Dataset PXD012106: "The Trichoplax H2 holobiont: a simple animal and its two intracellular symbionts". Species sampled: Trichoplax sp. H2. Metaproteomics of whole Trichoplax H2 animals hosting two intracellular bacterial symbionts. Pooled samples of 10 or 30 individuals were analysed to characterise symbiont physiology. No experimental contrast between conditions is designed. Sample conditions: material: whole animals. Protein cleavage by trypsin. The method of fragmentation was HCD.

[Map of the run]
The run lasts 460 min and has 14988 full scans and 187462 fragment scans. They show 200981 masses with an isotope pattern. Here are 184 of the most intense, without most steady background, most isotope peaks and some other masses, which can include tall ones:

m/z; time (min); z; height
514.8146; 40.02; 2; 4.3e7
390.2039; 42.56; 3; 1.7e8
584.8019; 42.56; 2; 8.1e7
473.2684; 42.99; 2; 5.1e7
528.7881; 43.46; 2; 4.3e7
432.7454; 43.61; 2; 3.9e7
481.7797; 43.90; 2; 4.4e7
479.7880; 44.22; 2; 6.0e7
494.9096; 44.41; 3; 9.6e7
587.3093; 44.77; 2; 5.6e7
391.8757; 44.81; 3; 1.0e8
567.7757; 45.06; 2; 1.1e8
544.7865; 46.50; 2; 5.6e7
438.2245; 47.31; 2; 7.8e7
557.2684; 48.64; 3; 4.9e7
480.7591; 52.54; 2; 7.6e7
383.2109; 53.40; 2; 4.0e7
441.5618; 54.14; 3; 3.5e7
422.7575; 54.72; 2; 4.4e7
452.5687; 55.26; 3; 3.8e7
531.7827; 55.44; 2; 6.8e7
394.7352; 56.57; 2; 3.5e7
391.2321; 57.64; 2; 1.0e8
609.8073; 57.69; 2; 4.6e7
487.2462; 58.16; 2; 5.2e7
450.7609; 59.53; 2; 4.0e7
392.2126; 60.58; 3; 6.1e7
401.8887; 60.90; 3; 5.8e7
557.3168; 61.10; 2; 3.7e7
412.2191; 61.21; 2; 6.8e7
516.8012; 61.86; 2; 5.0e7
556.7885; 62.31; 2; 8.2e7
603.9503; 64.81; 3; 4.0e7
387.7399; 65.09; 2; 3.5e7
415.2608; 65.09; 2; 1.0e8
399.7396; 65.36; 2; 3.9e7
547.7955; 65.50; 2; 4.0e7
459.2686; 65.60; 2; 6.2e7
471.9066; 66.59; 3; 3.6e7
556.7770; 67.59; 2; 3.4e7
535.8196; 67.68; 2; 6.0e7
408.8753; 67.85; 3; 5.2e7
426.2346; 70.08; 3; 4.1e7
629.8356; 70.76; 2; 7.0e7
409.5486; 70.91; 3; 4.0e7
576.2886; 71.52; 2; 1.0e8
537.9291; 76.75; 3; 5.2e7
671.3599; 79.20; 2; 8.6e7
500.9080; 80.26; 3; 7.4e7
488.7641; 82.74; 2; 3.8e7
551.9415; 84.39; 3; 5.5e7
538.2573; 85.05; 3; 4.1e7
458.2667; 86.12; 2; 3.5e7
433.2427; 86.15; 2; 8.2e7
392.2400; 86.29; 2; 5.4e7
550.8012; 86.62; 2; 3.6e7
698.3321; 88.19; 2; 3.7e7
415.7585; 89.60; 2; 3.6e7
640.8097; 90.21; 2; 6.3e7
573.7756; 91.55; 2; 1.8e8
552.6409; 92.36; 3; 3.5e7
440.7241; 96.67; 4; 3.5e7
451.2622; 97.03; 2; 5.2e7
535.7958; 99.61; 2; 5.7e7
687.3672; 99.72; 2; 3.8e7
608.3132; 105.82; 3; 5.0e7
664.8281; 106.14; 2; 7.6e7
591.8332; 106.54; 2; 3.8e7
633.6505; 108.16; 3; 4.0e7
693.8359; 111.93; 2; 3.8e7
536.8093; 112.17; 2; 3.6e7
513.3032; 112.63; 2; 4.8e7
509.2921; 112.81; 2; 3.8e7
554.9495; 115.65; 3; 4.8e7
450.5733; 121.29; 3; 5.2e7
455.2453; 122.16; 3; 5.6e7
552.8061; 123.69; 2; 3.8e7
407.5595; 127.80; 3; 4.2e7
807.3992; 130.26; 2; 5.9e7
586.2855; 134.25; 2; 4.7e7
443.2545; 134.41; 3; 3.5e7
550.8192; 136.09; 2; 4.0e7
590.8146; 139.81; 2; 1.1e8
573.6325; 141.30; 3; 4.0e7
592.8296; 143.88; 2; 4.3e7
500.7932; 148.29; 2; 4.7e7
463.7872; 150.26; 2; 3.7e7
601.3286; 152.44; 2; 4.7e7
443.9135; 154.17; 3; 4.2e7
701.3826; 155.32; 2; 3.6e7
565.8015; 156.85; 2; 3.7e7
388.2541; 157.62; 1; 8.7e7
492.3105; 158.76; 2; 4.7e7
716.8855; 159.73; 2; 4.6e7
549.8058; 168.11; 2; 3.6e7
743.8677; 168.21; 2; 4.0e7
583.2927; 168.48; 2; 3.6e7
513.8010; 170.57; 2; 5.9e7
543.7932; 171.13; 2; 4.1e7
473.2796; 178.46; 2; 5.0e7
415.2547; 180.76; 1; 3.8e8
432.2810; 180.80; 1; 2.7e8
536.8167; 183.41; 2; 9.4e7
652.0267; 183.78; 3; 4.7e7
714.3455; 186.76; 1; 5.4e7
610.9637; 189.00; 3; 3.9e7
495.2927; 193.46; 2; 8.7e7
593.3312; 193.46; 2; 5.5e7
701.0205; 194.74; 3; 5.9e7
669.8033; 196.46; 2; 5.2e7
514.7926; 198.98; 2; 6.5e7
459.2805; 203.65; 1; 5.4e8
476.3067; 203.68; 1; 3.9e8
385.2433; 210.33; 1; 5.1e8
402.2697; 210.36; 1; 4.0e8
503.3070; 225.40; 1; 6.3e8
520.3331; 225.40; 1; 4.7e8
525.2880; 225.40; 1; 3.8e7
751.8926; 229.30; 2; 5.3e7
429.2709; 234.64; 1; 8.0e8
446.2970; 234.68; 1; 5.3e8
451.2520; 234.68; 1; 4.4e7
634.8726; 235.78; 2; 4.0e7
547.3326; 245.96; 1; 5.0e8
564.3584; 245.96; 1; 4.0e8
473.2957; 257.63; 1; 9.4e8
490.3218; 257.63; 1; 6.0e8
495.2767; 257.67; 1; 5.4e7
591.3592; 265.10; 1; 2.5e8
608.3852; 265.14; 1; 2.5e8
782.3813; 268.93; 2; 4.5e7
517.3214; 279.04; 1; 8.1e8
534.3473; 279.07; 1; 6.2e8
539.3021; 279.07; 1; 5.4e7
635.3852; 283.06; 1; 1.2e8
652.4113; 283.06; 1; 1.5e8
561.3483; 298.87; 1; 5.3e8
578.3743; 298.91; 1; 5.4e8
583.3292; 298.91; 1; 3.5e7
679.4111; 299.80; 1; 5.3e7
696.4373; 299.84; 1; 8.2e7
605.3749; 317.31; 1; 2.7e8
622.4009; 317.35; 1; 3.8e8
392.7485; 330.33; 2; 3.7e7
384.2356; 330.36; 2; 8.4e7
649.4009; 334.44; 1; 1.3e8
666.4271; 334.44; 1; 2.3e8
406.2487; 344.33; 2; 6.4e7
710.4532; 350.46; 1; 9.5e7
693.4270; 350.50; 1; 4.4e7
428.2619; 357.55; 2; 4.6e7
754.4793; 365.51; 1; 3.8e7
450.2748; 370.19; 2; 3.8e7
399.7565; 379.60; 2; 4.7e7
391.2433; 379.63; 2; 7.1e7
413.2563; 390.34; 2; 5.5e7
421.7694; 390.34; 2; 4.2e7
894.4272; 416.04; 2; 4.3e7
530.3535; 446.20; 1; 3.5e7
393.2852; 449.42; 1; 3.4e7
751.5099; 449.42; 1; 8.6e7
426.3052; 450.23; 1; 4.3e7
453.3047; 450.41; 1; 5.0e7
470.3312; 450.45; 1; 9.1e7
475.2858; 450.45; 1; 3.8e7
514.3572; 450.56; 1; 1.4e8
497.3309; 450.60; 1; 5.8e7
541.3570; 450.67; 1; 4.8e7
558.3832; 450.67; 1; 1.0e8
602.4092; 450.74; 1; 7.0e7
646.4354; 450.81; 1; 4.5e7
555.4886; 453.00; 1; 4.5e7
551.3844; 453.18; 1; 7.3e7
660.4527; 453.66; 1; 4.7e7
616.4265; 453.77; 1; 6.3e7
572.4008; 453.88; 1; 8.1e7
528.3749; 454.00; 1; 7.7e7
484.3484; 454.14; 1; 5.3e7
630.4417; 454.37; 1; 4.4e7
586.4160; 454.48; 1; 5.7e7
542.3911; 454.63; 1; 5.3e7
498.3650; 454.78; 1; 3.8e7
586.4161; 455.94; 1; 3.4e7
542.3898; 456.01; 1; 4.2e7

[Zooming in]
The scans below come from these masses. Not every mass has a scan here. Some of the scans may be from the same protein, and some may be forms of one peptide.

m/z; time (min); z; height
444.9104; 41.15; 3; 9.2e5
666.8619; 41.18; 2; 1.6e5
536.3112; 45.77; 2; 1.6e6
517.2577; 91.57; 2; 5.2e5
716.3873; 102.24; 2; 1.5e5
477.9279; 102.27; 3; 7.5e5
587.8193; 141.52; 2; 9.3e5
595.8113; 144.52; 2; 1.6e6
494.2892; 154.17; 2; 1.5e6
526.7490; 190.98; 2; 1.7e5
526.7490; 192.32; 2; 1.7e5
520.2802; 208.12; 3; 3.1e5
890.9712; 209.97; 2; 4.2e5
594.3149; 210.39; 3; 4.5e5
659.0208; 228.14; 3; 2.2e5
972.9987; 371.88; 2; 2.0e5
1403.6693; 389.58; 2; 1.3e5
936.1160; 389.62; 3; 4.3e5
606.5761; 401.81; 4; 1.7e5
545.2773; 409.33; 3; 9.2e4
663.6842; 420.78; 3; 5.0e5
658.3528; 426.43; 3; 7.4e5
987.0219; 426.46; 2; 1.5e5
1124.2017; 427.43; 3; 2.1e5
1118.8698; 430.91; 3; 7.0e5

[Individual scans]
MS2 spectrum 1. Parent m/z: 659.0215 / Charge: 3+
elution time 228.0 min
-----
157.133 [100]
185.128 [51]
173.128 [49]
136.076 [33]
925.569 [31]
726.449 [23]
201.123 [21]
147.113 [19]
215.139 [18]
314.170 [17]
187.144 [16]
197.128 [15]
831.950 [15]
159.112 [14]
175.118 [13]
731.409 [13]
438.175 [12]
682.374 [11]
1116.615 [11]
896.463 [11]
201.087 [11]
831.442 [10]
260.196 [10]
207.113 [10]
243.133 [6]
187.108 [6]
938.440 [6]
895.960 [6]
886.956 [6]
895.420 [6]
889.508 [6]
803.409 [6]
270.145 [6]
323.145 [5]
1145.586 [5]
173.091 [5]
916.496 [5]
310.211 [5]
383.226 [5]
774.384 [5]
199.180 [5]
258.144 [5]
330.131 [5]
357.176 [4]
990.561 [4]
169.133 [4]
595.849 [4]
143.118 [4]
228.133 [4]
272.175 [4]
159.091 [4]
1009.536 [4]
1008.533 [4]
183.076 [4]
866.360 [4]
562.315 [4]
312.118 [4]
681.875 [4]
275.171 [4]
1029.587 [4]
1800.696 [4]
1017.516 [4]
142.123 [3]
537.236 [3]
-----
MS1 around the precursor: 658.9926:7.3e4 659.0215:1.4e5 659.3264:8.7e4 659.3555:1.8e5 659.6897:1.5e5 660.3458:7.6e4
Interpreted peaks:
| m/z | ion |
|---|---|
| 147.113 | y1 |
| 260.196 | y2 |
| 187.144 | y3++ |
| 925.569 | y8 |
| 595.849 | y10++ |
| 681.875 | y12++ |
| 731.409 | y13++ |
| 831.442 | y15++ |
| 895.960 | y16++ |
| 185.128 | b2 |
| 314.170 | b3 |
| 886.956 | y16-H2O++ |
| 157.133 | a2 |
| 169.133 | internal PV-CO |
| 173.091 | internal EA-CO |
| 183.076 | internal EA-H2O |
| 197.128 | internal PV |
| 201.087 | internal EA |
| 215.139 | internal LE-CO |
| 228.133 | internal NI |
| 243.133 | internal LE |
| 310.211 | internal PVI |
| 312.118 | internal EAE-H2O |
| 323.145 | internal GHQ |
| 330.131 | internal EAE |
| 357.176 | internal IEN |
| 438.175 | internal N[+0.9840]GHQ |
| 831.950 | y15++ isotope |
| 896.463 | y16++ isotope |
What it could be:
#1 ALEAEVN[+0.9840]GHQPVIENILK, 95%
From: Spectrin beta chain (TRIADDRAFT_32414, B3SAT8, Trichoplax adhaerens)

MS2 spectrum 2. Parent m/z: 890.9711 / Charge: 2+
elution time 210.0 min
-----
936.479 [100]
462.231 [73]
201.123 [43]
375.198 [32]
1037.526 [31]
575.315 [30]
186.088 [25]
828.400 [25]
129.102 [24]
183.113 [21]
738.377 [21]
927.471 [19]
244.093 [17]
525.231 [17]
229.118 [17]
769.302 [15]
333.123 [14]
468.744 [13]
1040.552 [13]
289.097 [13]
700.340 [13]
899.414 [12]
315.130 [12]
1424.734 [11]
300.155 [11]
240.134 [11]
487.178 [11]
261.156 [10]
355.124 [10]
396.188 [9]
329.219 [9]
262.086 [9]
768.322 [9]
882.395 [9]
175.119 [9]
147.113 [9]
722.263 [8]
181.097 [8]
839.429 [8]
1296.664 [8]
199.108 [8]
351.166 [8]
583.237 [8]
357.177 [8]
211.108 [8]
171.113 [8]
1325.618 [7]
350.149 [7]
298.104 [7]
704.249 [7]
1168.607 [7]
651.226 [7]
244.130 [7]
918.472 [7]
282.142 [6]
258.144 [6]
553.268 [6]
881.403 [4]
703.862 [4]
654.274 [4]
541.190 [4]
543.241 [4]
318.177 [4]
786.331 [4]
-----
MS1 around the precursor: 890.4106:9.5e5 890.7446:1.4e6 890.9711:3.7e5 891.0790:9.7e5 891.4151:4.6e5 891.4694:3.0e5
Interpreted peaks:
| m/z | ion |
|---|---|
| 175.119 | y1 |
| 553.268 | y4 |
| 700.340 | y5 |
| 828.400 | y6 |
| 927.471 | y7 |
| 1040.552 | y8 |
| 1168.607 | y9 |
| 1296.664 | y10 |
| 1424.734 | y11 |
| 201.123 | b2 |
| 258.144 | b3 |
| 703.862 | y11-H2O++ |
| 183.113 | b2-H2O |
| 240.134 | b3-H2O |
| 244.130 | internal SGV |
What it could be:
#1 LSGVQQQLVQFNTYR, 99%
From: Spectrin beta chain (TRIADDRAFT_32414, B3SAT8, Trichoplax adhaerens)
Probably mixed in: EVANEGDALIAGGM[+15.9949]C[+57.0215]QTPTYLSGGNK, charge 3, m/z 890.41; its peaks: y1 147.113, b2 229.118, y2 261.156, b3 300.155, y3 318.177, y4 375.198, y5 462.231, b5 543.241, y6 575.315, y7 738.377, b8 786.331, y8 839.429, b9 899.414, y9 936.479, y10 1037.526, y12 1325.618

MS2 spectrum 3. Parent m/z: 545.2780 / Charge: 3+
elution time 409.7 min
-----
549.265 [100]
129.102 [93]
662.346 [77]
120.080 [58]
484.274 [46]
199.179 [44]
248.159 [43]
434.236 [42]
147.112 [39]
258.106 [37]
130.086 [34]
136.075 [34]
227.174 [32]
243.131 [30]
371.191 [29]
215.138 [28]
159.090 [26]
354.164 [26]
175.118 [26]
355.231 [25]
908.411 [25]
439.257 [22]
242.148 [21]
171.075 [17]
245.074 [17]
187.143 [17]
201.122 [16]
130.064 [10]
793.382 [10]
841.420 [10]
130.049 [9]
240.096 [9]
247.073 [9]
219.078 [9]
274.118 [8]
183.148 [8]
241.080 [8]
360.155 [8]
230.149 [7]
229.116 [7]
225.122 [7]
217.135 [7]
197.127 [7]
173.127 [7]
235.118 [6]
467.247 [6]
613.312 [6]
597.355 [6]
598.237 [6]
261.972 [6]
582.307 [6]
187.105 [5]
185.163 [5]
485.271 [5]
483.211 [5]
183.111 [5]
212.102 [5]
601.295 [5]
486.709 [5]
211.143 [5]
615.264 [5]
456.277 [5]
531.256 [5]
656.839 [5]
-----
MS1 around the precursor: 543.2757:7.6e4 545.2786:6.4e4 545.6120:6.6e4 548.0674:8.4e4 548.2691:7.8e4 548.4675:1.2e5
Interpreted peaks:
| m/z | ion |
|---|---|
| 147.112 | y1 |
| 248.159 | y2 |
| 434.236 | y3 |
| 549.265 | y4 |
| 662.346 | y5 |
| 793.382 | y6 |
| 908.411 | y7 |
| 227.174 | b2 |
| 355.231 | b3 |
| 484.274 | b4 |
| 597.355 | b5 |
| 841.420 | b7 |
| 129.102 | y1-H2O |
| 130.086 | y1-NH3 |
| 230.149 | y2-H2O |
| 531.256 | y4-H2O |
| 467.247 | b4-NH3 |
| 199.179 | a2 |
| 456.277 | a4 |
| 201.122 | internal ID-CO |
| 215.138 | internal EL-CO |
| 219.078 | internal DM-CO |
| 225.122 | internal EL-H2O |
| 229.116 | internal ID |
| 240.096 | internal QE-H2O |
| 242.148 | internal LQ |
| 243.131 | internal EL |
| 245.074 | internal ED |
| 247.073 | internal DM |
| 258.106 | internal QE |
| 360.155 | internal DMI |
| 371.191 | internal LQE |
| 159.090 | imm W |
What it could be:
#1 ILQELEDMIDWTK, 99%
From: Spectrin beta chain (TRIADDRAFT_32414, B3SAT8, Trichoplax adhaerens)

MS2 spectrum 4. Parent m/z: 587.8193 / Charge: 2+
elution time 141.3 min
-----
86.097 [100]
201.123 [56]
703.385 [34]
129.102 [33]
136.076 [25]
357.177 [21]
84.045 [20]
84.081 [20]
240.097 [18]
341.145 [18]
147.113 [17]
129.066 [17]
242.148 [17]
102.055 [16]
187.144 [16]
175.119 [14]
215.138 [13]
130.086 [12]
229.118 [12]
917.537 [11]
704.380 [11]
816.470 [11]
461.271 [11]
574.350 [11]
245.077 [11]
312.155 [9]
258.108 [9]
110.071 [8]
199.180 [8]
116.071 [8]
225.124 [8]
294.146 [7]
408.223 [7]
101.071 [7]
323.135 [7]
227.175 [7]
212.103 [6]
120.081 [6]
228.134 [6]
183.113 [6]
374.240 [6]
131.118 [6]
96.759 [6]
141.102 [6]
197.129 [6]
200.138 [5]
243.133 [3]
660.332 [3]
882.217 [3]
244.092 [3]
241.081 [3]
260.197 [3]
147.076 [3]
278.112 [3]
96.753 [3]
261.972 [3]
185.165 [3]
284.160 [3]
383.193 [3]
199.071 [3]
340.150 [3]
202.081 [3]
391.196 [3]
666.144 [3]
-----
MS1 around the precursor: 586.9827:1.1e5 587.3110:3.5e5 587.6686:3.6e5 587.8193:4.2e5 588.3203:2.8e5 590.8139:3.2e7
Interpreted peaks:
| m/z | ion |
|---|---|
| 147.113 | y1 |
| 260.197 | y2 |
| 374.240 | y3 |
| 461.271 | y4 |
| 574.350 | y5 |
| 703.385 | y6 |
| 816.470 | y7 |
| 917.537 | y8 |
| 258.108 | b2 |
| 129.102 | y1-H2O |
| 130.086 | y1-NH3 |
| 240.097 | b2-H2O |
| 241.081 | b2-NH3 |
| 341.145 | b3-H2O |
| 102.055 | a1 |
| 84.045 | imm E-H2O |
| 84.081 | imm K-NH3 |
| 86.097 | imm L/I |
| 101.071 | imm Q |
What it could be:
#1 EQTLELSNLK, 99%
From: Spectrin beta chain (TRIADDRAFT_32414, B3SAT8, Trichoplax adhaerens)

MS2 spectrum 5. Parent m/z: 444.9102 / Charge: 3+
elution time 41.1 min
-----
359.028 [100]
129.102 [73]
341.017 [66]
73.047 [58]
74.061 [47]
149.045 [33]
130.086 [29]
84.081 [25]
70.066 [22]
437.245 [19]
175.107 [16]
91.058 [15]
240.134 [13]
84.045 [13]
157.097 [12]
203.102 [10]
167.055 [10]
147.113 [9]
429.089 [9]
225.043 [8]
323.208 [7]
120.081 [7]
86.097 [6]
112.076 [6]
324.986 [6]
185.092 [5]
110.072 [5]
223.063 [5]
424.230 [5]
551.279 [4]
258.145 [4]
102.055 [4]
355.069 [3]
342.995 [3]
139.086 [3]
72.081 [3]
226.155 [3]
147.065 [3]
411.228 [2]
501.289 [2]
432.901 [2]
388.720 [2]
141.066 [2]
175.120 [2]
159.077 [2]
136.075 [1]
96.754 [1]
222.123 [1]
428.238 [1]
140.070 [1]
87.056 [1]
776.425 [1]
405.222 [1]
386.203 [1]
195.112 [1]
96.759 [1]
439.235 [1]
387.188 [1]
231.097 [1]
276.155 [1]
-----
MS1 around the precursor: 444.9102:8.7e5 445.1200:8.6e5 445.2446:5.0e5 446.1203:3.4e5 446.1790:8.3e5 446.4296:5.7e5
Interpreted peaks:
| m/z | ion |
|---|---|
| 147.113 | y1 |
| 74.061 | y1++ |
| 276.155 | y2 |
| 551.279 | y4 |
| 776.425 | y6 |
| 388.720 | y6++ |
| 437.245 | y7++ |
| 501.289 | y8++ |
| 411.228 | y10+++ |
| 203.102 | b2 |
| 129.102 | y1-H2O |
| 130.086 | y1-NH3 |
| 258.145 | y2-H2O |
| 386.203 | y3-H2O |
| 387.188 | y3-NH3 |
| 428.238 | y7-H2O++ |
| 185.092 | b2-H2O |
| 175.107 | a2 |
| 439.235 | precursor-NH3+++ |
| 323.208 | internal KPP |
| 70.066 | imm P |
| 84.045 | imm E-H2O |
| 84.081 | imm K-NH3 |
| 102.055 | imm E |
| 120.081 | imm F |
What it could be:
#1 TTEKPPKFQEK, 99%
From: Spectrin beta chain (TRIADDRAFT_32414, B3SAT8, Trichoplax adhaerens)

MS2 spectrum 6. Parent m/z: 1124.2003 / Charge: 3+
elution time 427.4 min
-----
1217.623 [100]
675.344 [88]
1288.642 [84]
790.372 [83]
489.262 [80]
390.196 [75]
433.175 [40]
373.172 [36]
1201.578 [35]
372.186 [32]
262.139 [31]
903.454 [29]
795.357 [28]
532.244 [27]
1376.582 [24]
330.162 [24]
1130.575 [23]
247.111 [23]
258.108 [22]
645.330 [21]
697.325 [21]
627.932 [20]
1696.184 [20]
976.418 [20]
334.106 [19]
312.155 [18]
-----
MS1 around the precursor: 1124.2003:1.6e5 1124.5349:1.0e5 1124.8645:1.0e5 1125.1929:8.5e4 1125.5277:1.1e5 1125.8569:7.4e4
Interpreted peaks:
| m/z | ion |
|---|---|
| 262.139 | y2 |
| 390.196 | y3 |
| 489.262 | y4 |
| 675.344 | y5 |
| 790.372 | y6 |
| 903.454 | y7 |
| 1130.575 | y9 |
| 1217.623 | y10 |
| 1288.642 | y11 |
| 247.111 | b2 |
| 433.175 | b4 |
| 532.244 | b5 |
| 645.330 | b6 |
| 1201.578 | b11 |
| 372.186 | y3-H2O |
| 373.172 | y3-NH3 |
| 258.108 | internal QE |
| 334.106 | internal M[+15.9949]GE |
What it could be:
#1 VM[+15.9949]GEVIENEALMQEYDTLASNLLDWVQDK as its M+1 isotope, 99%
From: Spectrin beta chain (TRIADDRAFT_32414, B3SAT8, Trichoplax adhaerens)

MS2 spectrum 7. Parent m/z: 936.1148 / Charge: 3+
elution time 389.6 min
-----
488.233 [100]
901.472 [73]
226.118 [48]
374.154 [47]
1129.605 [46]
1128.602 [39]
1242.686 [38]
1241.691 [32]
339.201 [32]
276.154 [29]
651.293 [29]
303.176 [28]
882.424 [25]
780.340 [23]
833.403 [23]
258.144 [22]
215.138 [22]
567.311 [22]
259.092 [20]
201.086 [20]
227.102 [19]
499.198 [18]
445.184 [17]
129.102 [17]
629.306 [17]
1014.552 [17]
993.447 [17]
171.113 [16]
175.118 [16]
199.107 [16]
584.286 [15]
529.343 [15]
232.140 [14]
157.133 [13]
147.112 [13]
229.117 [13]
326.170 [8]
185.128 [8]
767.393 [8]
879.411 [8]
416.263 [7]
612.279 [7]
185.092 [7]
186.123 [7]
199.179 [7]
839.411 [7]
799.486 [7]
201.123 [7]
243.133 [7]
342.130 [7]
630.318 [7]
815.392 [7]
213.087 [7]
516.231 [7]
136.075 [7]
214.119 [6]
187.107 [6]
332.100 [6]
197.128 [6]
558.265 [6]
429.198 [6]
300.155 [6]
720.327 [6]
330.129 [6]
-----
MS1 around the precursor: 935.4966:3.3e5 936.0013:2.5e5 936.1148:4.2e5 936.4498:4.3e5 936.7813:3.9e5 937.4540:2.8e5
Interpreted peaks:
| m/z | ion |
|---|---|
| 147.112 | y1 |
| 276.154 | y2 |
| 488.233 | y4 |
| 651.293 | y5 |
| 780.340 | y6 |
| 879.411 | y7 |
| 993.447 | y8 |
| 171.113 | b2 |
| 300.155 | b3 |
| 429.198 | b4 |
| 516.231 | b5 |
| 720.327 | b7 |
| 833.403 | b8 |
| 129.102 | y1-H2O |
| 258.144 | y2-H2O |
| 374.154 | y3-NH3 |
| 815.392 | b8-H2O |
| 330.129 | internal AEE |
| 339.201 | internal IPQ |
| 342.130 | internal PDE |
| 567.311 | internal PQLLD |
| 136.075 | imm Y |
What it could be:
#1 VAEESFGIPQLLDAEDVNVEYPDEK, 99%
From: Spectrin beta chain (TRIADDRAFT_32414, B3SAT8, Trichoplax adhaerens)
Probably mixed in: AIGC[+57.0215]NIINIGAEDLIAGR, charge 2, m/z 935.50; its peaks: y1 175.118, b2 185.128, y2 232.140, y3 303.176, y4 416.263, y5 529.343, b6 629.306, y9 901.472, y10 1014.552, y11 1128.602, y12 1241.691

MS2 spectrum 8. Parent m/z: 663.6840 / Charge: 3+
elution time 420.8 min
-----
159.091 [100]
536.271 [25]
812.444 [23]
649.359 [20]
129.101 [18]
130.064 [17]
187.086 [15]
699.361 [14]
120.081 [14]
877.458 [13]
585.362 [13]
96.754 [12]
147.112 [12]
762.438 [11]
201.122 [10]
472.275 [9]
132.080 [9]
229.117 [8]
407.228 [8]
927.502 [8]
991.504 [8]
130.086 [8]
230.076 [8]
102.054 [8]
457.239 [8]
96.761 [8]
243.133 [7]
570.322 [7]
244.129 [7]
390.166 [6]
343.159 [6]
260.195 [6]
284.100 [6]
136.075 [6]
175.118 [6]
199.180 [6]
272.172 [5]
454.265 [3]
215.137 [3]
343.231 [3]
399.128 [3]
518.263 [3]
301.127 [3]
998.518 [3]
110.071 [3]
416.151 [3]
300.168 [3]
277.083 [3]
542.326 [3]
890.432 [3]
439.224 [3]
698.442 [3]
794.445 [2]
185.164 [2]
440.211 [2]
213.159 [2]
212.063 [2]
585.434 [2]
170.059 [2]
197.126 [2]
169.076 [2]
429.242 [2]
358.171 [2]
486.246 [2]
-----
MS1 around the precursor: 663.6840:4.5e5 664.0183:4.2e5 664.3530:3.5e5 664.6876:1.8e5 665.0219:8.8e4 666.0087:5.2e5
Interpreted peaks:
| m/z | ion |
|---|---|
| 147.112 | y1 |
| 260.195 | y2 |
| 407.228 | y3 |
| 536.271 | y4 |
| 649.359 | y5 |
| 762.438 | y6 |
| 877.458 | y7 |
| 991.504 | y8 |
| 244.129 | b2 |
| 358.171 | b3 |
| 457.239 | b4 |
| 570.322 | b5 |
| 699.361 | b6 |
| 812.444 | b7 |
| 998.518 | b8 |
| 129.101 | y1-H2O |
| 130.086 | y1-NH3 |
| 343.231 | y3-CH4SO |
| 472.275 | y4-CH4SO |
| 518.263 | y4-H2O |
| 698.442 | y6-CH4SO |
| 927.502 | y8-CH4SO |
| 439.224 | b4-H2O |
| 440.211 | b4-NH3 |
| 794.445 | b7-H2O |
| 429.242 | a4 |
| 542.326 | a5 |
| 185.164 | internal VL-CO |
| 201.122 | internal DL-CO |
| 213.159 | internal VL |
| 215.137 | internal LE-CO |
| 229.117 | internal DL |
| 230.076 | internal DN |
| 243.133 | internal LE |
| 272.172 | internal LW-CO |
| 277.083 | internal EM[+15.9949] |
| 300.168 | internal LW |
| 301.127 | internal WN |
| 343.159 | internal NDL |
| 390.166 | internal IEM[+15.9949] |
| 416.151 | internal WND |
| 102.054 | imm E |
| 159.091 | imm W |
What it could be:
#1 KDNVLELWNDLIEM[+15.9949]IK, 99%
From: Spectrin beta chain (TRIADDRAFT_32414, B3SAT8, Trichoplax adhaerens)

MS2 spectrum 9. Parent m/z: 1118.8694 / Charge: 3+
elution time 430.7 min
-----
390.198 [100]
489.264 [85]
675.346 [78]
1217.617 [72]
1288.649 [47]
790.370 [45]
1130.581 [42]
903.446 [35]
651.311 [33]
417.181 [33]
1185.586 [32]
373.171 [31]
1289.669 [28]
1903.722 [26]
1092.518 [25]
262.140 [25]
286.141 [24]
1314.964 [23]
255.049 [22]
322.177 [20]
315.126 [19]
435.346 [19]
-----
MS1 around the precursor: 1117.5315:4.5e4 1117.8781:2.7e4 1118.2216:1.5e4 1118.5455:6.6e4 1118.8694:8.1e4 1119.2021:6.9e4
Interpreted peaks:
| m/z | ion |
|---|---|
| 262.140 | y2 |
| 390.198 | y3 |
| 489.264 | y4 |
| 675.346 | y5 |
| 790.370 | y6 |
| 903.446 | y7 |
| 1130.581 | y9 |
| 1217.617 | y10 |
| 1288.649 | y11 |
| 417.181 | b4 |
| 1185.586 | b11 |
| 373.171 | y3-NH3 |
| 286.141 | internal GEV |
What it could be:
#1 VMGEVIENEALMQEYDTLASNLLDWVQDK as its M+1 isotope, 90%
From: Spectrin beta chain (TRIADDRAFT_32414, B3SAT8, Trichoplax adhaerens)

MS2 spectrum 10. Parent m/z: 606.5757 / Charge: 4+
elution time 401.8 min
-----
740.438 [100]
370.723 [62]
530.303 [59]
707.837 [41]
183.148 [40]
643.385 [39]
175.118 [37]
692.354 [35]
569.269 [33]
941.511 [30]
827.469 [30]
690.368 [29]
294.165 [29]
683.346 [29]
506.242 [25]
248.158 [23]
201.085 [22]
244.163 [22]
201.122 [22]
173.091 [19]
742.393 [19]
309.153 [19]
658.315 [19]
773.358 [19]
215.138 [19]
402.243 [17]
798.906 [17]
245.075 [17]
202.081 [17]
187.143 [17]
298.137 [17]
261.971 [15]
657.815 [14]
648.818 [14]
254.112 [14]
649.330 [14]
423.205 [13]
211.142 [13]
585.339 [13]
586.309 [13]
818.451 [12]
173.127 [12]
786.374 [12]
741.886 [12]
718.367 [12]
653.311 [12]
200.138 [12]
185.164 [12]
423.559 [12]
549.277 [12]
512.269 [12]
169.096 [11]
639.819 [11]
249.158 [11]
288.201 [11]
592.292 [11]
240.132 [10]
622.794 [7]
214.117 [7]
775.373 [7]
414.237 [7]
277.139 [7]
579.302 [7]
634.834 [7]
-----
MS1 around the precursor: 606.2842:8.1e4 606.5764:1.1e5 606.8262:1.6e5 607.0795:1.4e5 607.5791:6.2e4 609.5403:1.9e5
Interpreted peaks:
| m/z | ion |
|---|---|
| 175.118 | y1 |
| 288.201 | y2 |
| 402.243 | y3 |
| 530.303 | y4 |
| 643.385 | y5 |
| 740.438 | y6 |
| 370.723 | y6++ |
| 827.469 | y7 |
| 414.237 | y7++ |
| 941.511 | y8 |
| 294.165 | b2 |
| 506.242 | b4 |
| 690.368 | b6 |
| 818.451 | b7 |
| 592.292 | b10++ |
| 692.354 | b12++ |
| 741.886 | b13++ |
| 798.906 | b14++ |
| 277.139 | b2-NH3 |
| 683.346 | b12-H2O++ |
| 173.127 | internal SL-CO |
| 183.148 | internal PL-CO |
| 201.122 | internal SL |
| 202.081 | internal NS |
| 211.142 | internal PL |
| 214.117 | internal VN |
| 742.393 | b13++ isotope |
What it could be:
#1 HRPDAIKYDSLSVNSPLQNLR, 99%
From: Spectrin beta chain (TRIADDRAFT_32414, B3SAT8, Trichoplax adhaerens)

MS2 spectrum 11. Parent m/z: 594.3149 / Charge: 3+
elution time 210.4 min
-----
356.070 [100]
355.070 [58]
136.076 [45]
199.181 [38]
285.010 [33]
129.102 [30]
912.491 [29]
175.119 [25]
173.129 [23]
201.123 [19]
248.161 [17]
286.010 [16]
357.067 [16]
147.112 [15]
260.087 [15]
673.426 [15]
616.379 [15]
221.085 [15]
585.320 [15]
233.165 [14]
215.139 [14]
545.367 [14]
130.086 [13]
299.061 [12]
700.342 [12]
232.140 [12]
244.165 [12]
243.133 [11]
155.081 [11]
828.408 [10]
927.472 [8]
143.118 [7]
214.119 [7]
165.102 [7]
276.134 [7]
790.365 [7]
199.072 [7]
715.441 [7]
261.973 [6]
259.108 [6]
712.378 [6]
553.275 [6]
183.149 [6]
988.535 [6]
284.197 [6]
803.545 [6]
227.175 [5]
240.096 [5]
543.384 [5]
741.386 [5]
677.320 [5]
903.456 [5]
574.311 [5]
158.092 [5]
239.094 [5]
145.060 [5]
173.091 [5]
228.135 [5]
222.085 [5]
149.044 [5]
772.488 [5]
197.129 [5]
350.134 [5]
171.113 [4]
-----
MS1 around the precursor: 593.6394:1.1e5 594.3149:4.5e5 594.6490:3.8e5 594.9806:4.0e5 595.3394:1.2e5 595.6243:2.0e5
The same neutral mass as scan 2, at another charge and at about the same time. Shared peaks include that scan's b2, y1, y4, y5, y6 and y7.
Interpreted peaks:
| m/z | ion |
|---|---|
| 175.119 | y1 |
| 553.275 | y4 |
| 700.342 | y5 |
| 828.408 | y6 |
| 927.472 | y7 |
| 201.123 | b2 |
| 741.386 | b7 |
| 158.092 | y1-NH3 |
| 173.129 | a2 |
| 136.076 | imm Y |
What it could be:
#1 LSGVQQQLVQFNTYR, 99%
From: Spectrin beta chain (TRIADDRAFT_32414, B3SAT8, Trichoplax adhaerens)

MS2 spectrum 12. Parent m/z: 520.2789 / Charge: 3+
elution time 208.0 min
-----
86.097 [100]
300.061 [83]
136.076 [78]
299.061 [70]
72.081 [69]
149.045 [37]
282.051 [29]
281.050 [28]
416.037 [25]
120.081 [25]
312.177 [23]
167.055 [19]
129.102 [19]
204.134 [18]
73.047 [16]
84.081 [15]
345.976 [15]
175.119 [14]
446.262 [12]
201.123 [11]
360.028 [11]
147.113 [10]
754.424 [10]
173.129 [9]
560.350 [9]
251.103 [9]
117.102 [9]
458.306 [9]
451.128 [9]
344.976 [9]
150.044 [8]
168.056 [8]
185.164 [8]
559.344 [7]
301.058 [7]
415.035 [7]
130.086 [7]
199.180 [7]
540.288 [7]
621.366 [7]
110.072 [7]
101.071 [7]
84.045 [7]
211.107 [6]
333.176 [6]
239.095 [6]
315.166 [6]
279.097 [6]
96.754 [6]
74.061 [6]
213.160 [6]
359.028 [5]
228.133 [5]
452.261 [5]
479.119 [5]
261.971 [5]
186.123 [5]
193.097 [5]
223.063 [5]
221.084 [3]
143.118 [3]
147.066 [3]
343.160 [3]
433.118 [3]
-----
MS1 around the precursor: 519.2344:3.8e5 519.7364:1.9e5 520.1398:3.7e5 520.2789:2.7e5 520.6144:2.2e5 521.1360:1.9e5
Interpreted peaks:
| m/z | ion |
|---|---|
| 175.119 | y1 |
| 312.177 | y2 |
| 540.288 | y4 |
| 754.424 | y6 |
| 228.133 | b2 |
| 343.160 | b3 |
| 211.107 | b2-NH3 |
| 315.166 | a3 |
| 72.081 | imm V |
| 74.061 | imm T |
| 84.045 | imm Q-NH3 |
| 86.097 | imm L/I |
| 101.071 | imm Q |
| 110.072 | imm H |
| 136.076 | imm Y |
What it could be:
#1 VQDYVSLTLLDHR, 99%
From: Spectrin beta chain (TRIADDRAFT_32414, B3SAT8, Trichoplax adhaerens)

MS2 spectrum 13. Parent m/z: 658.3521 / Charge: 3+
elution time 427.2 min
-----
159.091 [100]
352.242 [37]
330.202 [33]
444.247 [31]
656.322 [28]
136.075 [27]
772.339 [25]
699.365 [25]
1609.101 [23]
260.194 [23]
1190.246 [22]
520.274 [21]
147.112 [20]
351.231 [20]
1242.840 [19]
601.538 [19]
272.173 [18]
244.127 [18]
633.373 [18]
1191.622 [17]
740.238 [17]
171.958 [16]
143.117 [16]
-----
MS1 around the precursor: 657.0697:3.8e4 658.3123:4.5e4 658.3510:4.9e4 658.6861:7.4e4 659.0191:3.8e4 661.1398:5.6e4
Against scan 8, the neutral mass is about 16.00 Da lighter. Recurring here: that scan's b2, b6, y1 and y2. Moved by the same mass: that scan's y4 to 520.274.
Interpreted peaks:
| m/z | ion |
|---|---|
| 147.112 | y1 |
| 260.194 | y2 |
| 520.274 | y4 |
| 244.127 | b2 |
| 699.365 | b6 |
| 159.091 | imm W |
What it could be:
#1 KDNVLELWNDLIEMIK, 90%
From: Spectrin beta chain (TRIADDRAFT_32414, B3SAT8, Trichoplax adhaerens)

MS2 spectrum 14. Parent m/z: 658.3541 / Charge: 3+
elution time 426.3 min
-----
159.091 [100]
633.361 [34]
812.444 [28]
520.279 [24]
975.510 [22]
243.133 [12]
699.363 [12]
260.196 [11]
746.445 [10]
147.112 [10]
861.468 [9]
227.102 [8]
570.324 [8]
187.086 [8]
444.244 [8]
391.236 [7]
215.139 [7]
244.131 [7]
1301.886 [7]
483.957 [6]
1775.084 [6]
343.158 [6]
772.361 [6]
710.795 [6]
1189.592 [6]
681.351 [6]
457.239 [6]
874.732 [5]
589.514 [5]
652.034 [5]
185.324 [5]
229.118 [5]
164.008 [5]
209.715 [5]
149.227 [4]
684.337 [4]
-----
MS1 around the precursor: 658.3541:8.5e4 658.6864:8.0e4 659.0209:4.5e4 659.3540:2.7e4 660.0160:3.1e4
The same precursor as scan 13. Recurring here: that scan's b2, b6, y1, y2 and y4.
Interpreted peaks:
| m/z | ion |
|---|---|
| 147.112 | y1 |
| 260.196 | y2 |
| 391.236 | y3 |
| 520.279 | y4 |
| 633.361 | y5 |
| 746.445 | y6 |
| 861.468 | y7 |
| 975.510 | y8 |
| 244.131 | b2 |
| 457.239 | b4 |
| 570.324 | b5 |
| 699.363 | b6 |
| 812.444 | b7 |
| 227.102 | b2-NH3 |
| 681.351 | b6-H2O |
| 215.139 | internal LE-CO |
| 229.118 | internal DL |
| 243.133 | internal LE |
| 343.158 | internal NDL |
| 159.091 | imm W |
What it could be:
#1 KDNVLELWNDLIEMIK, 99%
From: Spectrin beta chain (TRIADDRAFT_32414, B3SAT8, Trichoplax adhaerens)

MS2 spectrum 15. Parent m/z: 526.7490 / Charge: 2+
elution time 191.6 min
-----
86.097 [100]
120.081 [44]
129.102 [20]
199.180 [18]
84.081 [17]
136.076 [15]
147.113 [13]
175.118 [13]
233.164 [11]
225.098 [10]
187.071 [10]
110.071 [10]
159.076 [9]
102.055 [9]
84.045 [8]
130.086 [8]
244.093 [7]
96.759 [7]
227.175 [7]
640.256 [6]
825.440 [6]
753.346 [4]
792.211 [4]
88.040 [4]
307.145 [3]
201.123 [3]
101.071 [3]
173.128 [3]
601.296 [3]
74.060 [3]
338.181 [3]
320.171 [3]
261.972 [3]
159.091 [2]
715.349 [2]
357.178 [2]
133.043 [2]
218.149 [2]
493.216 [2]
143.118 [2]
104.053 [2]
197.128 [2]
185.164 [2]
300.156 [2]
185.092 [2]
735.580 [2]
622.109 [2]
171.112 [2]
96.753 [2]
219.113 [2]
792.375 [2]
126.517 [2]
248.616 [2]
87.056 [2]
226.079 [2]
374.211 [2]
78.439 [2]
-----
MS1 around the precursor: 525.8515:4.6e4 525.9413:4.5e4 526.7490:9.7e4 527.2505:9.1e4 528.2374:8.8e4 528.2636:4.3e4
Interpreted peaks:
| m/z | ion |
|---|---|
| 147.113 | y1 |
| 307.145 | y2 |
| 493.216 | y3 |
| 640.256 | y4 |
| 753.346 | y5 |
| 187.071 | b2 |
| 300.156 | b3 |
| 129.102 | y1-H2O |
| 130.086 | y1-NH3 |
| 88.040 | a1 |
| 159.076 | a2 |
| 374.211 | internal LLM[+15.9949] |
| 84.081 | imm K-NH3 |
| 86.097 | imm L/I |
| 104.053 | imm M |
| 133.043 | imm C(cam) |
| 159.091 | imm W |
What it could be:
#1 DALLM[+15.9949]WC[+57.0215]K, 99%
From: Spectrin beta chain (TRIADDRAFT_32414, B3SAT8, Trichoplax adhaerens)

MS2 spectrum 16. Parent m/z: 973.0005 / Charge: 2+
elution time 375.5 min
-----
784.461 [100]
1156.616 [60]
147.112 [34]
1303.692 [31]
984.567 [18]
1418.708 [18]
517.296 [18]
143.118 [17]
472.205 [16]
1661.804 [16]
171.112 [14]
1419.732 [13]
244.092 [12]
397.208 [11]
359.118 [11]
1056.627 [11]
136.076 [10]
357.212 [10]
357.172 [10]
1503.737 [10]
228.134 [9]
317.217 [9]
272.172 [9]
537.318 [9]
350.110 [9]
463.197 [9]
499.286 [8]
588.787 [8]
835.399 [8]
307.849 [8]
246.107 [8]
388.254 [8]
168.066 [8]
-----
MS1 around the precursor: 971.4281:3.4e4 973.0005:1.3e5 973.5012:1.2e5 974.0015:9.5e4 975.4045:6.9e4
Interpreted peaks:
| m/z | ion |
|---|---|
| 147.112 | y1 |
| 317.217 | y3 |
| 388.254 | y4 |
| 517.296 | y5 |
| 984.567 | y10 |
| 1156.616 | y12 |
| 1303.692 | y13 |
| 1418.708 | y14 |
| 1661.804 | y17 |
| 171.112 | b2 |
| 499.286 | y5-H2O |
| 143.118 | a2 |
| 228.134 | internal LGG |
| 244.092 | internal GGE |
| 359.118 | internal GGED |
| 397.208 | internal PAVE |
What it could be:
#1 GILGGEDFGDSLPAVEAAVK, 99%
From: Spectrin beta chain (TRIADDRAFT_32414, B3SAT8, Trichoplax adhaerens)

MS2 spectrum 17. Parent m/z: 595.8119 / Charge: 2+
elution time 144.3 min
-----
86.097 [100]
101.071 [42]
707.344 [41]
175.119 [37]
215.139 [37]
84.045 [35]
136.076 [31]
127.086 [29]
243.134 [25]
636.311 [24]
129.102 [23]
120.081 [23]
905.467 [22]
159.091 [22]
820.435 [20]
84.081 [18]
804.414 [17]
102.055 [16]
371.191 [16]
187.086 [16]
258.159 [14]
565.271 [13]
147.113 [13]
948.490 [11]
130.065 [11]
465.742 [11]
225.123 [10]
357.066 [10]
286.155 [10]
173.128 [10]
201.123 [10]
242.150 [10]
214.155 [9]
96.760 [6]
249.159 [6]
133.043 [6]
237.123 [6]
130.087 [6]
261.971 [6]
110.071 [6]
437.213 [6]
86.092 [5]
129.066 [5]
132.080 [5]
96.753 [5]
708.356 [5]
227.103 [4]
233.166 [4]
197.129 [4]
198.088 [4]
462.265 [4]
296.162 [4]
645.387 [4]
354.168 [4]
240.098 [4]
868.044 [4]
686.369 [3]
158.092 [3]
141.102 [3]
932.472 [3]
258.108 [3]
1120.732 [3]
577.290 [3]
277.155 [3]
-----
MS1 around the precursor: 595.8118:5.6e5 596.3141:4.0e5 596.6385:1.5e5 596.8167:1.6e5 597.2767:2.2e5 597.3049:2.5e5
Interpreted peaks:
| m/z | ion |
|---|---|
| 175.119 | y1 |
| 437.213 | y3 |
| 565.271 | y4 |
| 636.311 | y5 |
| 707.344 | y6 |
| 820.435 | y7 |
| 948.490 | y8 |
| 243.134 | b2 |
| 371.191 | b3 |
| 158.092 | y1-NH3 |
| 465.742 | y8-H2O++ |
| 225.123 | b2-H2O |
| 354.168 | b3-NH3 |
| 215.139 | a2 |
| 214.155 | internal QL-CO |
| 240.098 | internal EQ-H2O |
| 242.150 | internal QL |
| 258.108 | internal EQ |
| 84.045 | imm E-H2O |
| 86.097 | imm L/I |
| 101.071 | imm Q |
| 102.055 | imm E |
| 120.081 | imm F |
What it could be:
#1 LEQLAAQFDR, 99%
From: Spectrin beta chain (TRIADDRAFT_32414, B3SAT8, Trichoplax adhaerens)

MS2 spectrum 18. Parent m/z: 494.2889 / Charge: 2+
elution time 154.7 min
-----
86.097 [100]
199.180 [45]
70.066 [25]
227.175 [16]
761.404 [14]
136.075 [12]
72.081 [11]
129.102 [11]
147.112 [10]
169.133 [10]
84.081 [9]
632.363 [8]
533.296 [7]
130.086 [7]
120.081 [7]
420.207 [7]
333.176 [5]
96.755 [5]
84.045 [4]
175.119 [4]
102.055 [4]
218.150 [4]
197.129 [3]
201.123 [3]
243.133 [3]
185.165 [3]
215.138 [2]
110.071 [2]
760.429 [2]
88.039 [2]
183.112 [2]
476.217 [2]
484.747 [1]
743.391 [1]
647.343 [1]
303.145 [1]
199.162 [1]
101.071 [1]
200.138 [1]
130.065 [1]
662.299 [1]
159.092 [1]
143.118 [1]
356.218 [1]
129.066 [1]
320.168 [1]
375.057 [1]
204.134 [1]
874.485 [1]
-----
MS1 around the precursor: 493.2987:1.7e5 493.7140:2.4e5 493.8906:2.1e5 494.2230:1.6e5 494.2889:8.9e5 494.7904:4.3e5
Interpreted peaks:
| m/z | ion |
|---|---|
| 147.112 | y1 |
| 333.176 | y3 |
| 420.207 | y4 |
| 533.296 | y5 |
| 632.363 | y6 |
| 761.404 | y7 |
| 874.485 | y8 |
| 227.175 | b2 |
| 356.218 | b3 |
| 129.102 | y1-H2O |
| 130.086 | y1-NH3 |
| 743.391 | y7-H2O |
| 199.180 | a2 |
| 183.112 | internal LS-H2O |
| 201.123 | internal LS |
| 215.138 | internal LE-CO |
| 243.133 | internal LE |
| 72.081 | imm V |
| 84.045 | imm E-H2O |
| 84.081 | imm K-NH3 |
| 86.097 | imm L/I |
| 102.055 | imm E |
What it could be:
#1 LLEVLSGEK, 99%
From: Spectrin beta chain (TRIADDRAFT_32414, B3SAT8, Trichoplax adhaerens)

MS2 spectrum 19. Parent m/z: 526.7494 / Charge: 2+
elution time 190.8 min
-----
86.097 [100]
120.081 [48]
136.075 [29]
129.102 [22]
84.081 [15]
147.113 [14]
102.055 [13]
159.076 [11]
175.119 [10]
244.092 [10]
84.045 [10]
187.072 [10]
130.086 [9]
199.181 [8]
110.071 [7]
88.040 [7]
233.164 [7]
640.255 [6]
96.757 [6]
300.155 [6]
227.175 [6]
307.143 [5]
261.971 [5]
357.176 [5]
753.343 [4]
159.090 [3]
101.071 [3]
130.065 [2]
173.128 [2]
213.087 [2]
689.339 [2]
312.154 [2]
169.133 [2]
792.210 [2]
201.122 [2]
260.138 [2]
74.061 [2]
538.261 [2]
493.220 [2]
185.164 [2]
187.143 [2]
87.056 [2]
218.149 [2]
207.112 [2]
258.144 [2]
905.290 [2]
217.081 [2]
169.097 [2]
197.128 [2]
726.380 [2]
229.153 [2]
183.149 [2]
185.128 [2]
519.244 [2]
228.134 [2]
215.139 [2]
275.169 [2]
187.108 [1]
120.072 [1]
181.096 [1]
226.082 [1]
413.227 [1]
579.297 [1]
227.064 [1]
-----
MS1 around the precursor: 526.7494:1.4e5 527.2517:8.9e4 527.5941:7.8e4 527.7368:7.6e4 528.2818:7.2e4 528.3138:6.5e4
The same precursor as scan 15. The peaks in common include that scan's b2, b3, y1, y2, y3, y4 and y5.
Interpreted peaks:
| m/z | ion |
|---|---|
| 147.113 | y1 |
| 307.143 | y2 |
| 493.220 | y3 |
| 640.255 | y4 |
| 753.343 | y5 |
| 187.072 | b2 |
| 300.155 | b3 |
| 129.102 | y1-H2O |
| 130.086 | y1-NH3 |
| 689.339 | y5-CH4SO |
| 88.040 | a1 |
| 159.076 | a2 |
| 84.081 | imm K-NH3 |
| 86.097 | imm L/I |
| 159.090 | imm W |
What it could be:
#1 DALLM[+15.9949]WC[+57.0215]K, 99%
From: Spectrin beta chain (TRIADDRAFT_32414, B3SAT8, Trichoplax adhaerens)

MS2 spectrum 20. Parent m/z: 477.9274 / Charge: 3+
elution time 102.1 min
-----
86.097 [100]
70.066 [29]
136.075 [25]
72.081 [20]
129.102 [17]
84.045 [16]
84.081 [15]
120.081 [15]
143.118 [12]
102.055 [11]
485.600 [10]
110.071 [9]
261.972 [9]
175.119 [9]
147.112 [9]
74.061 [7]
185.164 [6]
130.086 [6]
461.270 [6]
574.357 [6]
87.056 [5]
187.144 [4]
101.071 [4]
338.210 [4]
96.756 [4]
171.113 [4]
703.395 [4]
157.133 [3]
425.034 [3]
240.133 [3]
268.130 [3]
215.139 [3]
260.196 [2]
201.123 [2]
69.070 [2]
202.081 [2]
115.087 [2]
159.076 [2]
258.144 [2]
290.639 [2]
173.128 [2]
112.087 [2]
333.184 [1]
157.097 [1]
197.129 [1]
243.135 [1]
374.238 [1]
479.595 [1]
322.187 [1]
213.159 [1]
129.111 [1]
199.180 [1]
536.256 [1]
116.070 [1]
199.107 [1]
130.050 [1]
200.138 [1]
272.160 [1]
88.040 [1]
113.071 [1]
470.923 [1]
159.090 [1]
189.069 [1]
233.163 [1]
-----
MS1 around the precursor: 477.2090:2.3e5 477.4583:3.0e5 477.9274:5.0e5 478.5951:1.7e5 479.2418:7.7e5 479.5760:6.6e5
Compared with scan 4, this peptide measures about 257.14 Da heavier. Shared peaks include scan 4's y1, y2, y3, y4, y5 and y6.
Interpreted peaks:
| m/z | ion |
|---|---|
| 147.112 | y1 |
| 74.061 | y1++ |
| 260.196 | y2 |
| 374.238 | y3 |
| 461.270 | y4 |
| 574.357 | y5 |
| 703.395 | y6 |
| 258.144 | b2 |
| 129.102 | y1-H2O |
| 130.086 | y1-NH3 |
| 240.133 | b2-H2O |
| 102.055 | a1 |
| 84.045 | imm E-H2O |
| 84.081 | imm K-NH3 |
| 86.097 | imm L/I |
| 87.056 | imm N |
| 101.071 | imm Q |
What it could be:
#1 EKEQTLELSNLK, 99%
From: Spectrin beta chain (TRIADDRAFT_32414, B3SAT8, Trichoplax adhaerens)

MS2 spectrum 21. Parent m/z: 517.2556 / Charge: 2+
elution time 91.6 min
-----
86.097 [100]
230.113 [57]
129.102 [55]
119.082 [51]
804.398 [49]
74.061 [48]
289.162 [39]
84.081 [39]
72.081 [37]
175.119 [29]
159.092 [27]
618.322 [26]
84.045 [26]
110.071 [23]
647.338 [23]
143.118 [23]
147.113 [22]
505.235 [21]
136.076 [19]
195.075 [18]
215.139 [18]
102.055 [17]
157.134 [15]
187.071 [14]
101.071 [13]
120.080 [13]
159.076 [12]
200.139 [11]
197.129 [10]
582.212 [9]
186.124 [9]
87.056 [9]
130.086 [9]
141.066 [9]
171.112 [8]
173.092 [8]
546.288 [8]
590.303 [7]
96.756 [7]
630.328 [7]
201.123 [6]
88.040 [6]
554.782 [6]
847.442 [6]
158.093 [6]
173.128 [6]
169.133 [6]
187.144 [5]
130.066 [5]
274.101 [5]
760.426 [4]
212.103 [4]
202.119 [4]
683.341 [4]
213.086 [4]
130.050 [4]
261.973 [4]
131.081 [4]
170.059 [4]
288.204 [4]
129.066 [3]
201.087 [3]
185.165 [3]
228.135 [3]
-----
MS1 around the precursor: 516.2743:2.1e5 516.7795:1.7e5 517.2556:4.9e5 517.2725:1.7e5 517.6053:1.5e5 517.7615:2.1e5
Interpreted peaks:
| m/z | ion |
|---|---|
| 175.119 | y1 |
| 289.162 | y2 |
| 505.235 | y4 |
| 618.322 | y5 |
| 804.398 | y6 |
| 230.113 | b2 |
| 630.328 | b5 |
| 158.093 | y1-NH3 |
| 212.103 | b2-H2O |
| 213.086 | b2-NH3 |
| 74.061 | a1 |
| 202.119 | a2 |
| 84.045 | imm Q-NH3 |
| 86.097 | imm L/I |
| 87.056 | imm N |
| 88.040 | imm D |
| 101.071 | imm Q |
| 159.092 | imm W |
What it could be:
#1 TQWLTDNR, 99%
From: Spectrin beta chain (TRIADDRAFT_32414, B3SAT8, Trichoplax adhaerens)

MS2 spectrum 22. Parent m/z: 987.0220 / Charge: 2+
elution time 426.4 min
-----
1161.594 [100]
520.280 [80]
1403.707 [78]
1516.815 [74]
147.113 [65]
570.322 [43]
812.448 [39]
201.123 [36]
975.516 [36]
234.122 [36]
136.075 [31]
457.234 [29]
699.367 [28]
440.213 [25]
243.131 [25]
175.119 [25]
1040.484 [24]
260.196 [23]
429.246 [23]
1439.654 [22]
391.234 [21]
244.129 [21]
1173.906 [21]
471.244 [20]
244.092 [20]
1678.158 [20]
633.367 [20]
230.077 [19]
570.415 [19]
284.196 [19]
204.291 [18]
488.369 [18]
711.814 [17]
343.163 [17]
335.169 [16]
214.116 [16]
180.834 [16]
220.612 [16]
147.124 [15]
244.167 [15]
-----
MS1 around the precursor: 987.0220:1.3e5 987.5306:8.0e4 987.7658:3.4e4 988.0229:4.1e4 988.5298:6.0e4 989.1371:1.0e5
The same neutral mass as scan 13, in a different charge state. Recurring here: that scan's b2, b6, y1, y2 and y4.
Interpreted peaks:
| m/z | ion |
|---|---|
| 147.113 | y1 |
| 260.196 | y2 |
| 391.234 | y3 |
| 520.280 | y4 |
| 633.367 | y5 |
| 975.516 | y8 |
| 1161.594 | y9 |
| 1403.707 | y11 |
| 1516.815 | y12 |
| 244.129 | b2 |
| 457.234 | b4 |
| 570.322 | b5 |
| 699.367 | b6 |
| 812.448 | b7 |
| 440.213 | b4-NH3 |
| 429.246 | a4 |
| 214.116 | internal NV |
| 230.077 | internal DN |
| 243.131 | internal LE |
| 343.163 | internal NDL |
| 471.244 | internal DLIE |
What it could be:
#1 KDNVLELWNDLIEMIK, 99%
From: Spectrin beta chain (TRIADDRAFT_32414, B3SAT8, Trichoplax adhaerens)

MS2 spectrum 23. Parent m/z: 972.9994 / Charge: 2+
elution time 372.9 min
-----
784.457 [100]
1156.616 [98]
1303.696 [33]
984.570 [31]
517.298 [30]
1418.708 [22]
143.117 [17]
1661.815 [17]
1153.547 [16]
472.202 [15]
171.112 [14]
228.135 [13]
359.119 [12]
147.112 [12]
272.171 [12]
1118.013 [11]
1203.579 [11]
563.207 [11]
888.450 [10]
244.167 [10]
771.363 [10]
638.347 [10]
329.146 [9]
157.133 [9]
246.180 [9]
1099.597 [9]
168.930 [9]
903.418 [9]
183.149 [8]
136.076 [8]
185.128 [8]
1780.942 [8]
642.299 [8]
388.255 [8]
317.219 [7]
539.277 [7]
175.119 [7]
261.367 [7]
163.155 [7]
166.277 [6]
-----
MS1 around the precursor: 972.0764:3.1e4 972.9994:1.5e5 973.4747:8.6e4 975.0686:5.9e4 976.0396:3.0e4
Same precursor as scan 16, but 3 min earlier. The peaks in common include that scan's y3, y4, y5, y10, y12, y13, y14 and y17.
Interpreted peaks:
| m/z | ion |
|---|---|
| 147.112 | y1 |
| 246.180 | y2 |
| 317.219 | y3 |
| 388.255 | y4 |
| 517.298 | y5 |
| 784.457 | y8 |
| 984.570 | y10 |
| 1099.597 | y11 |
| 1156.616 | y12 |
| 1303.696 | y13 |
| 1418.708 | y14 |
| 1661.815 | y17 |
| 171.112 | b2 |
| 642.299 | b7 |
| 771.363 | b8-H2O |
| 143.117 | a2 |
| 228.135 | internal LGG |
| 359.119 | internal GGED |
| 539.277 | internal PAVEAA |
What it could be:
#1 GILGGEDFGDSLPAVEAAVK, 99%
From: Spectrin beta chain (TRIADDRAFT_32414, B3SAT8, Trichoplax adhaerens)

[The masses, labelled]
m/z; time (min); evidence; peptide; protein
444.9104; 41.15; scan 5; TTEKPPKFQEK; Spectrin beta chain (B3SAT8)
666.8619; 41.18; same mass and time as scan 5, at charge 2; TTEKPPKFQEK; Spectrin beta chain (B3SAT8)
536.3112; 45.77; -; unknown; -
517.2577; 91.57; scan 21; TQWLTDNR; Spectrin beta chain (B3SAT8)
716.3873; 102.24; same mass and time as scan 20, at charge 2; EKEQTLELSNLK; Spectrin beta chain (B3SAT8)
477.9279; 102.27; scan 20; EKEQTLELSNLK; Spectrin beta chain (B3SAT8)
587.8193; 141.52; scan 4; EQTLELSNLK; Spectrin beta chain (B3SAT8)
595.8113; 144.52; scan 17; LEQLAAQFDR; Spectrin beta chain (B3SAT8)
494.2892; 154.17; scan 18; LLEVLSGEK; Spectrin beta chain (B3SAT8)
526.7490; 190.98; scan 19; DALLM[+15.9949]WC[+57.0215]K; Spectrin beta chain (B3SAT8)
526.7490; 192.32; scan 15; DALLM[+15.9949]WC[+57.0215]K; Spectrin beta chain (B3SAT8)
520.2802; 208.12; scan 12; VQDYVSLTLLDHR; Spectrin beta chain (B3SAT8)
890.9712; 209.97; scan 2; LSGVQQQLVQFNTYR; Spectrin beta chain (B3SAT8)
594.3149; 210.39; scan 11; LSGVQQQLVQFNTYR; Spectrin beta chain (B3SAT8)
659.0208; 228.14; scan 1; ALEAEVN[+0.9840]GHQPVIENILK; Spectrin beta chain (B3SAT8)
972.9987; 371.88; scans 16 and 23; GILGGEDFGDSLPAVEAAVK; Spectrin beta chain (B3SAT8)
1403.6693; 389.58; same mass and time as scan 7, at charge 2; VAEESFGIPQLLDAEDVNVEYPDEK; Spectrin beta chain (B3SAT8)
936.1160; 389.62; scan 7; VAEESFGIPQLLDAEDVNVEYPDEK; Spectrin beta chain (B3SAT8)
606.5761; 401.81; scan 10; HRPDAIKYDSLSVNSPLQNLR; Spectrin beta chain (B3SAT8)
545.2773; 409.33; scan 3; ILQELEDMIDWTK; Spectrin beta chain (B3SAT8)
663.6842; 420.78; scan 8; KDNVLELWNDLIEM[+15.9949]IK; Spectrin beta chain (B3SAT8)
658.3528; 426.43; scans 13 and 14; KDNVLELWNDLIEMIK; Spectrin beta chain (B3SAT8)
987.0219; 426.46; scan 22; KDNVLELWNDLIEMIK; Spectrin beta chain (B3SAT8)
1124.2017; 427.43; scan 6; VM[+15.9949]GEVIENEALMQEYDTLASNLLDWVQDK as its M+1 isotope; Spectrin beta chain (B3SAT8)
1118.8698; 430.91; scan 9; VMGEVIENEALMQEYDTLASNLLDWVQDK as its M+1 isotope; Spectrin beta chain (B3SAT8)

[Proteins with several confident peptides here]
- Scans 1, 2, 3, 4, 5, 6, 7, 8, 9, 10, 11, 12, 13, 14, 15, 16, 17, 18, 19, 20, 21, 22 and 23: 16 peptides of Spectrin beta chain (TRIADDRAFT_32414, B3SAT8, Trichoplax adhaerens). These scans cover residues 66-74, 153-160, 191-211, 216-240, 269-297, 310-335, 396-405, 411-438, 479-494, 509-521, 635-646, 648-660 and 663-680 of its 2211 residues.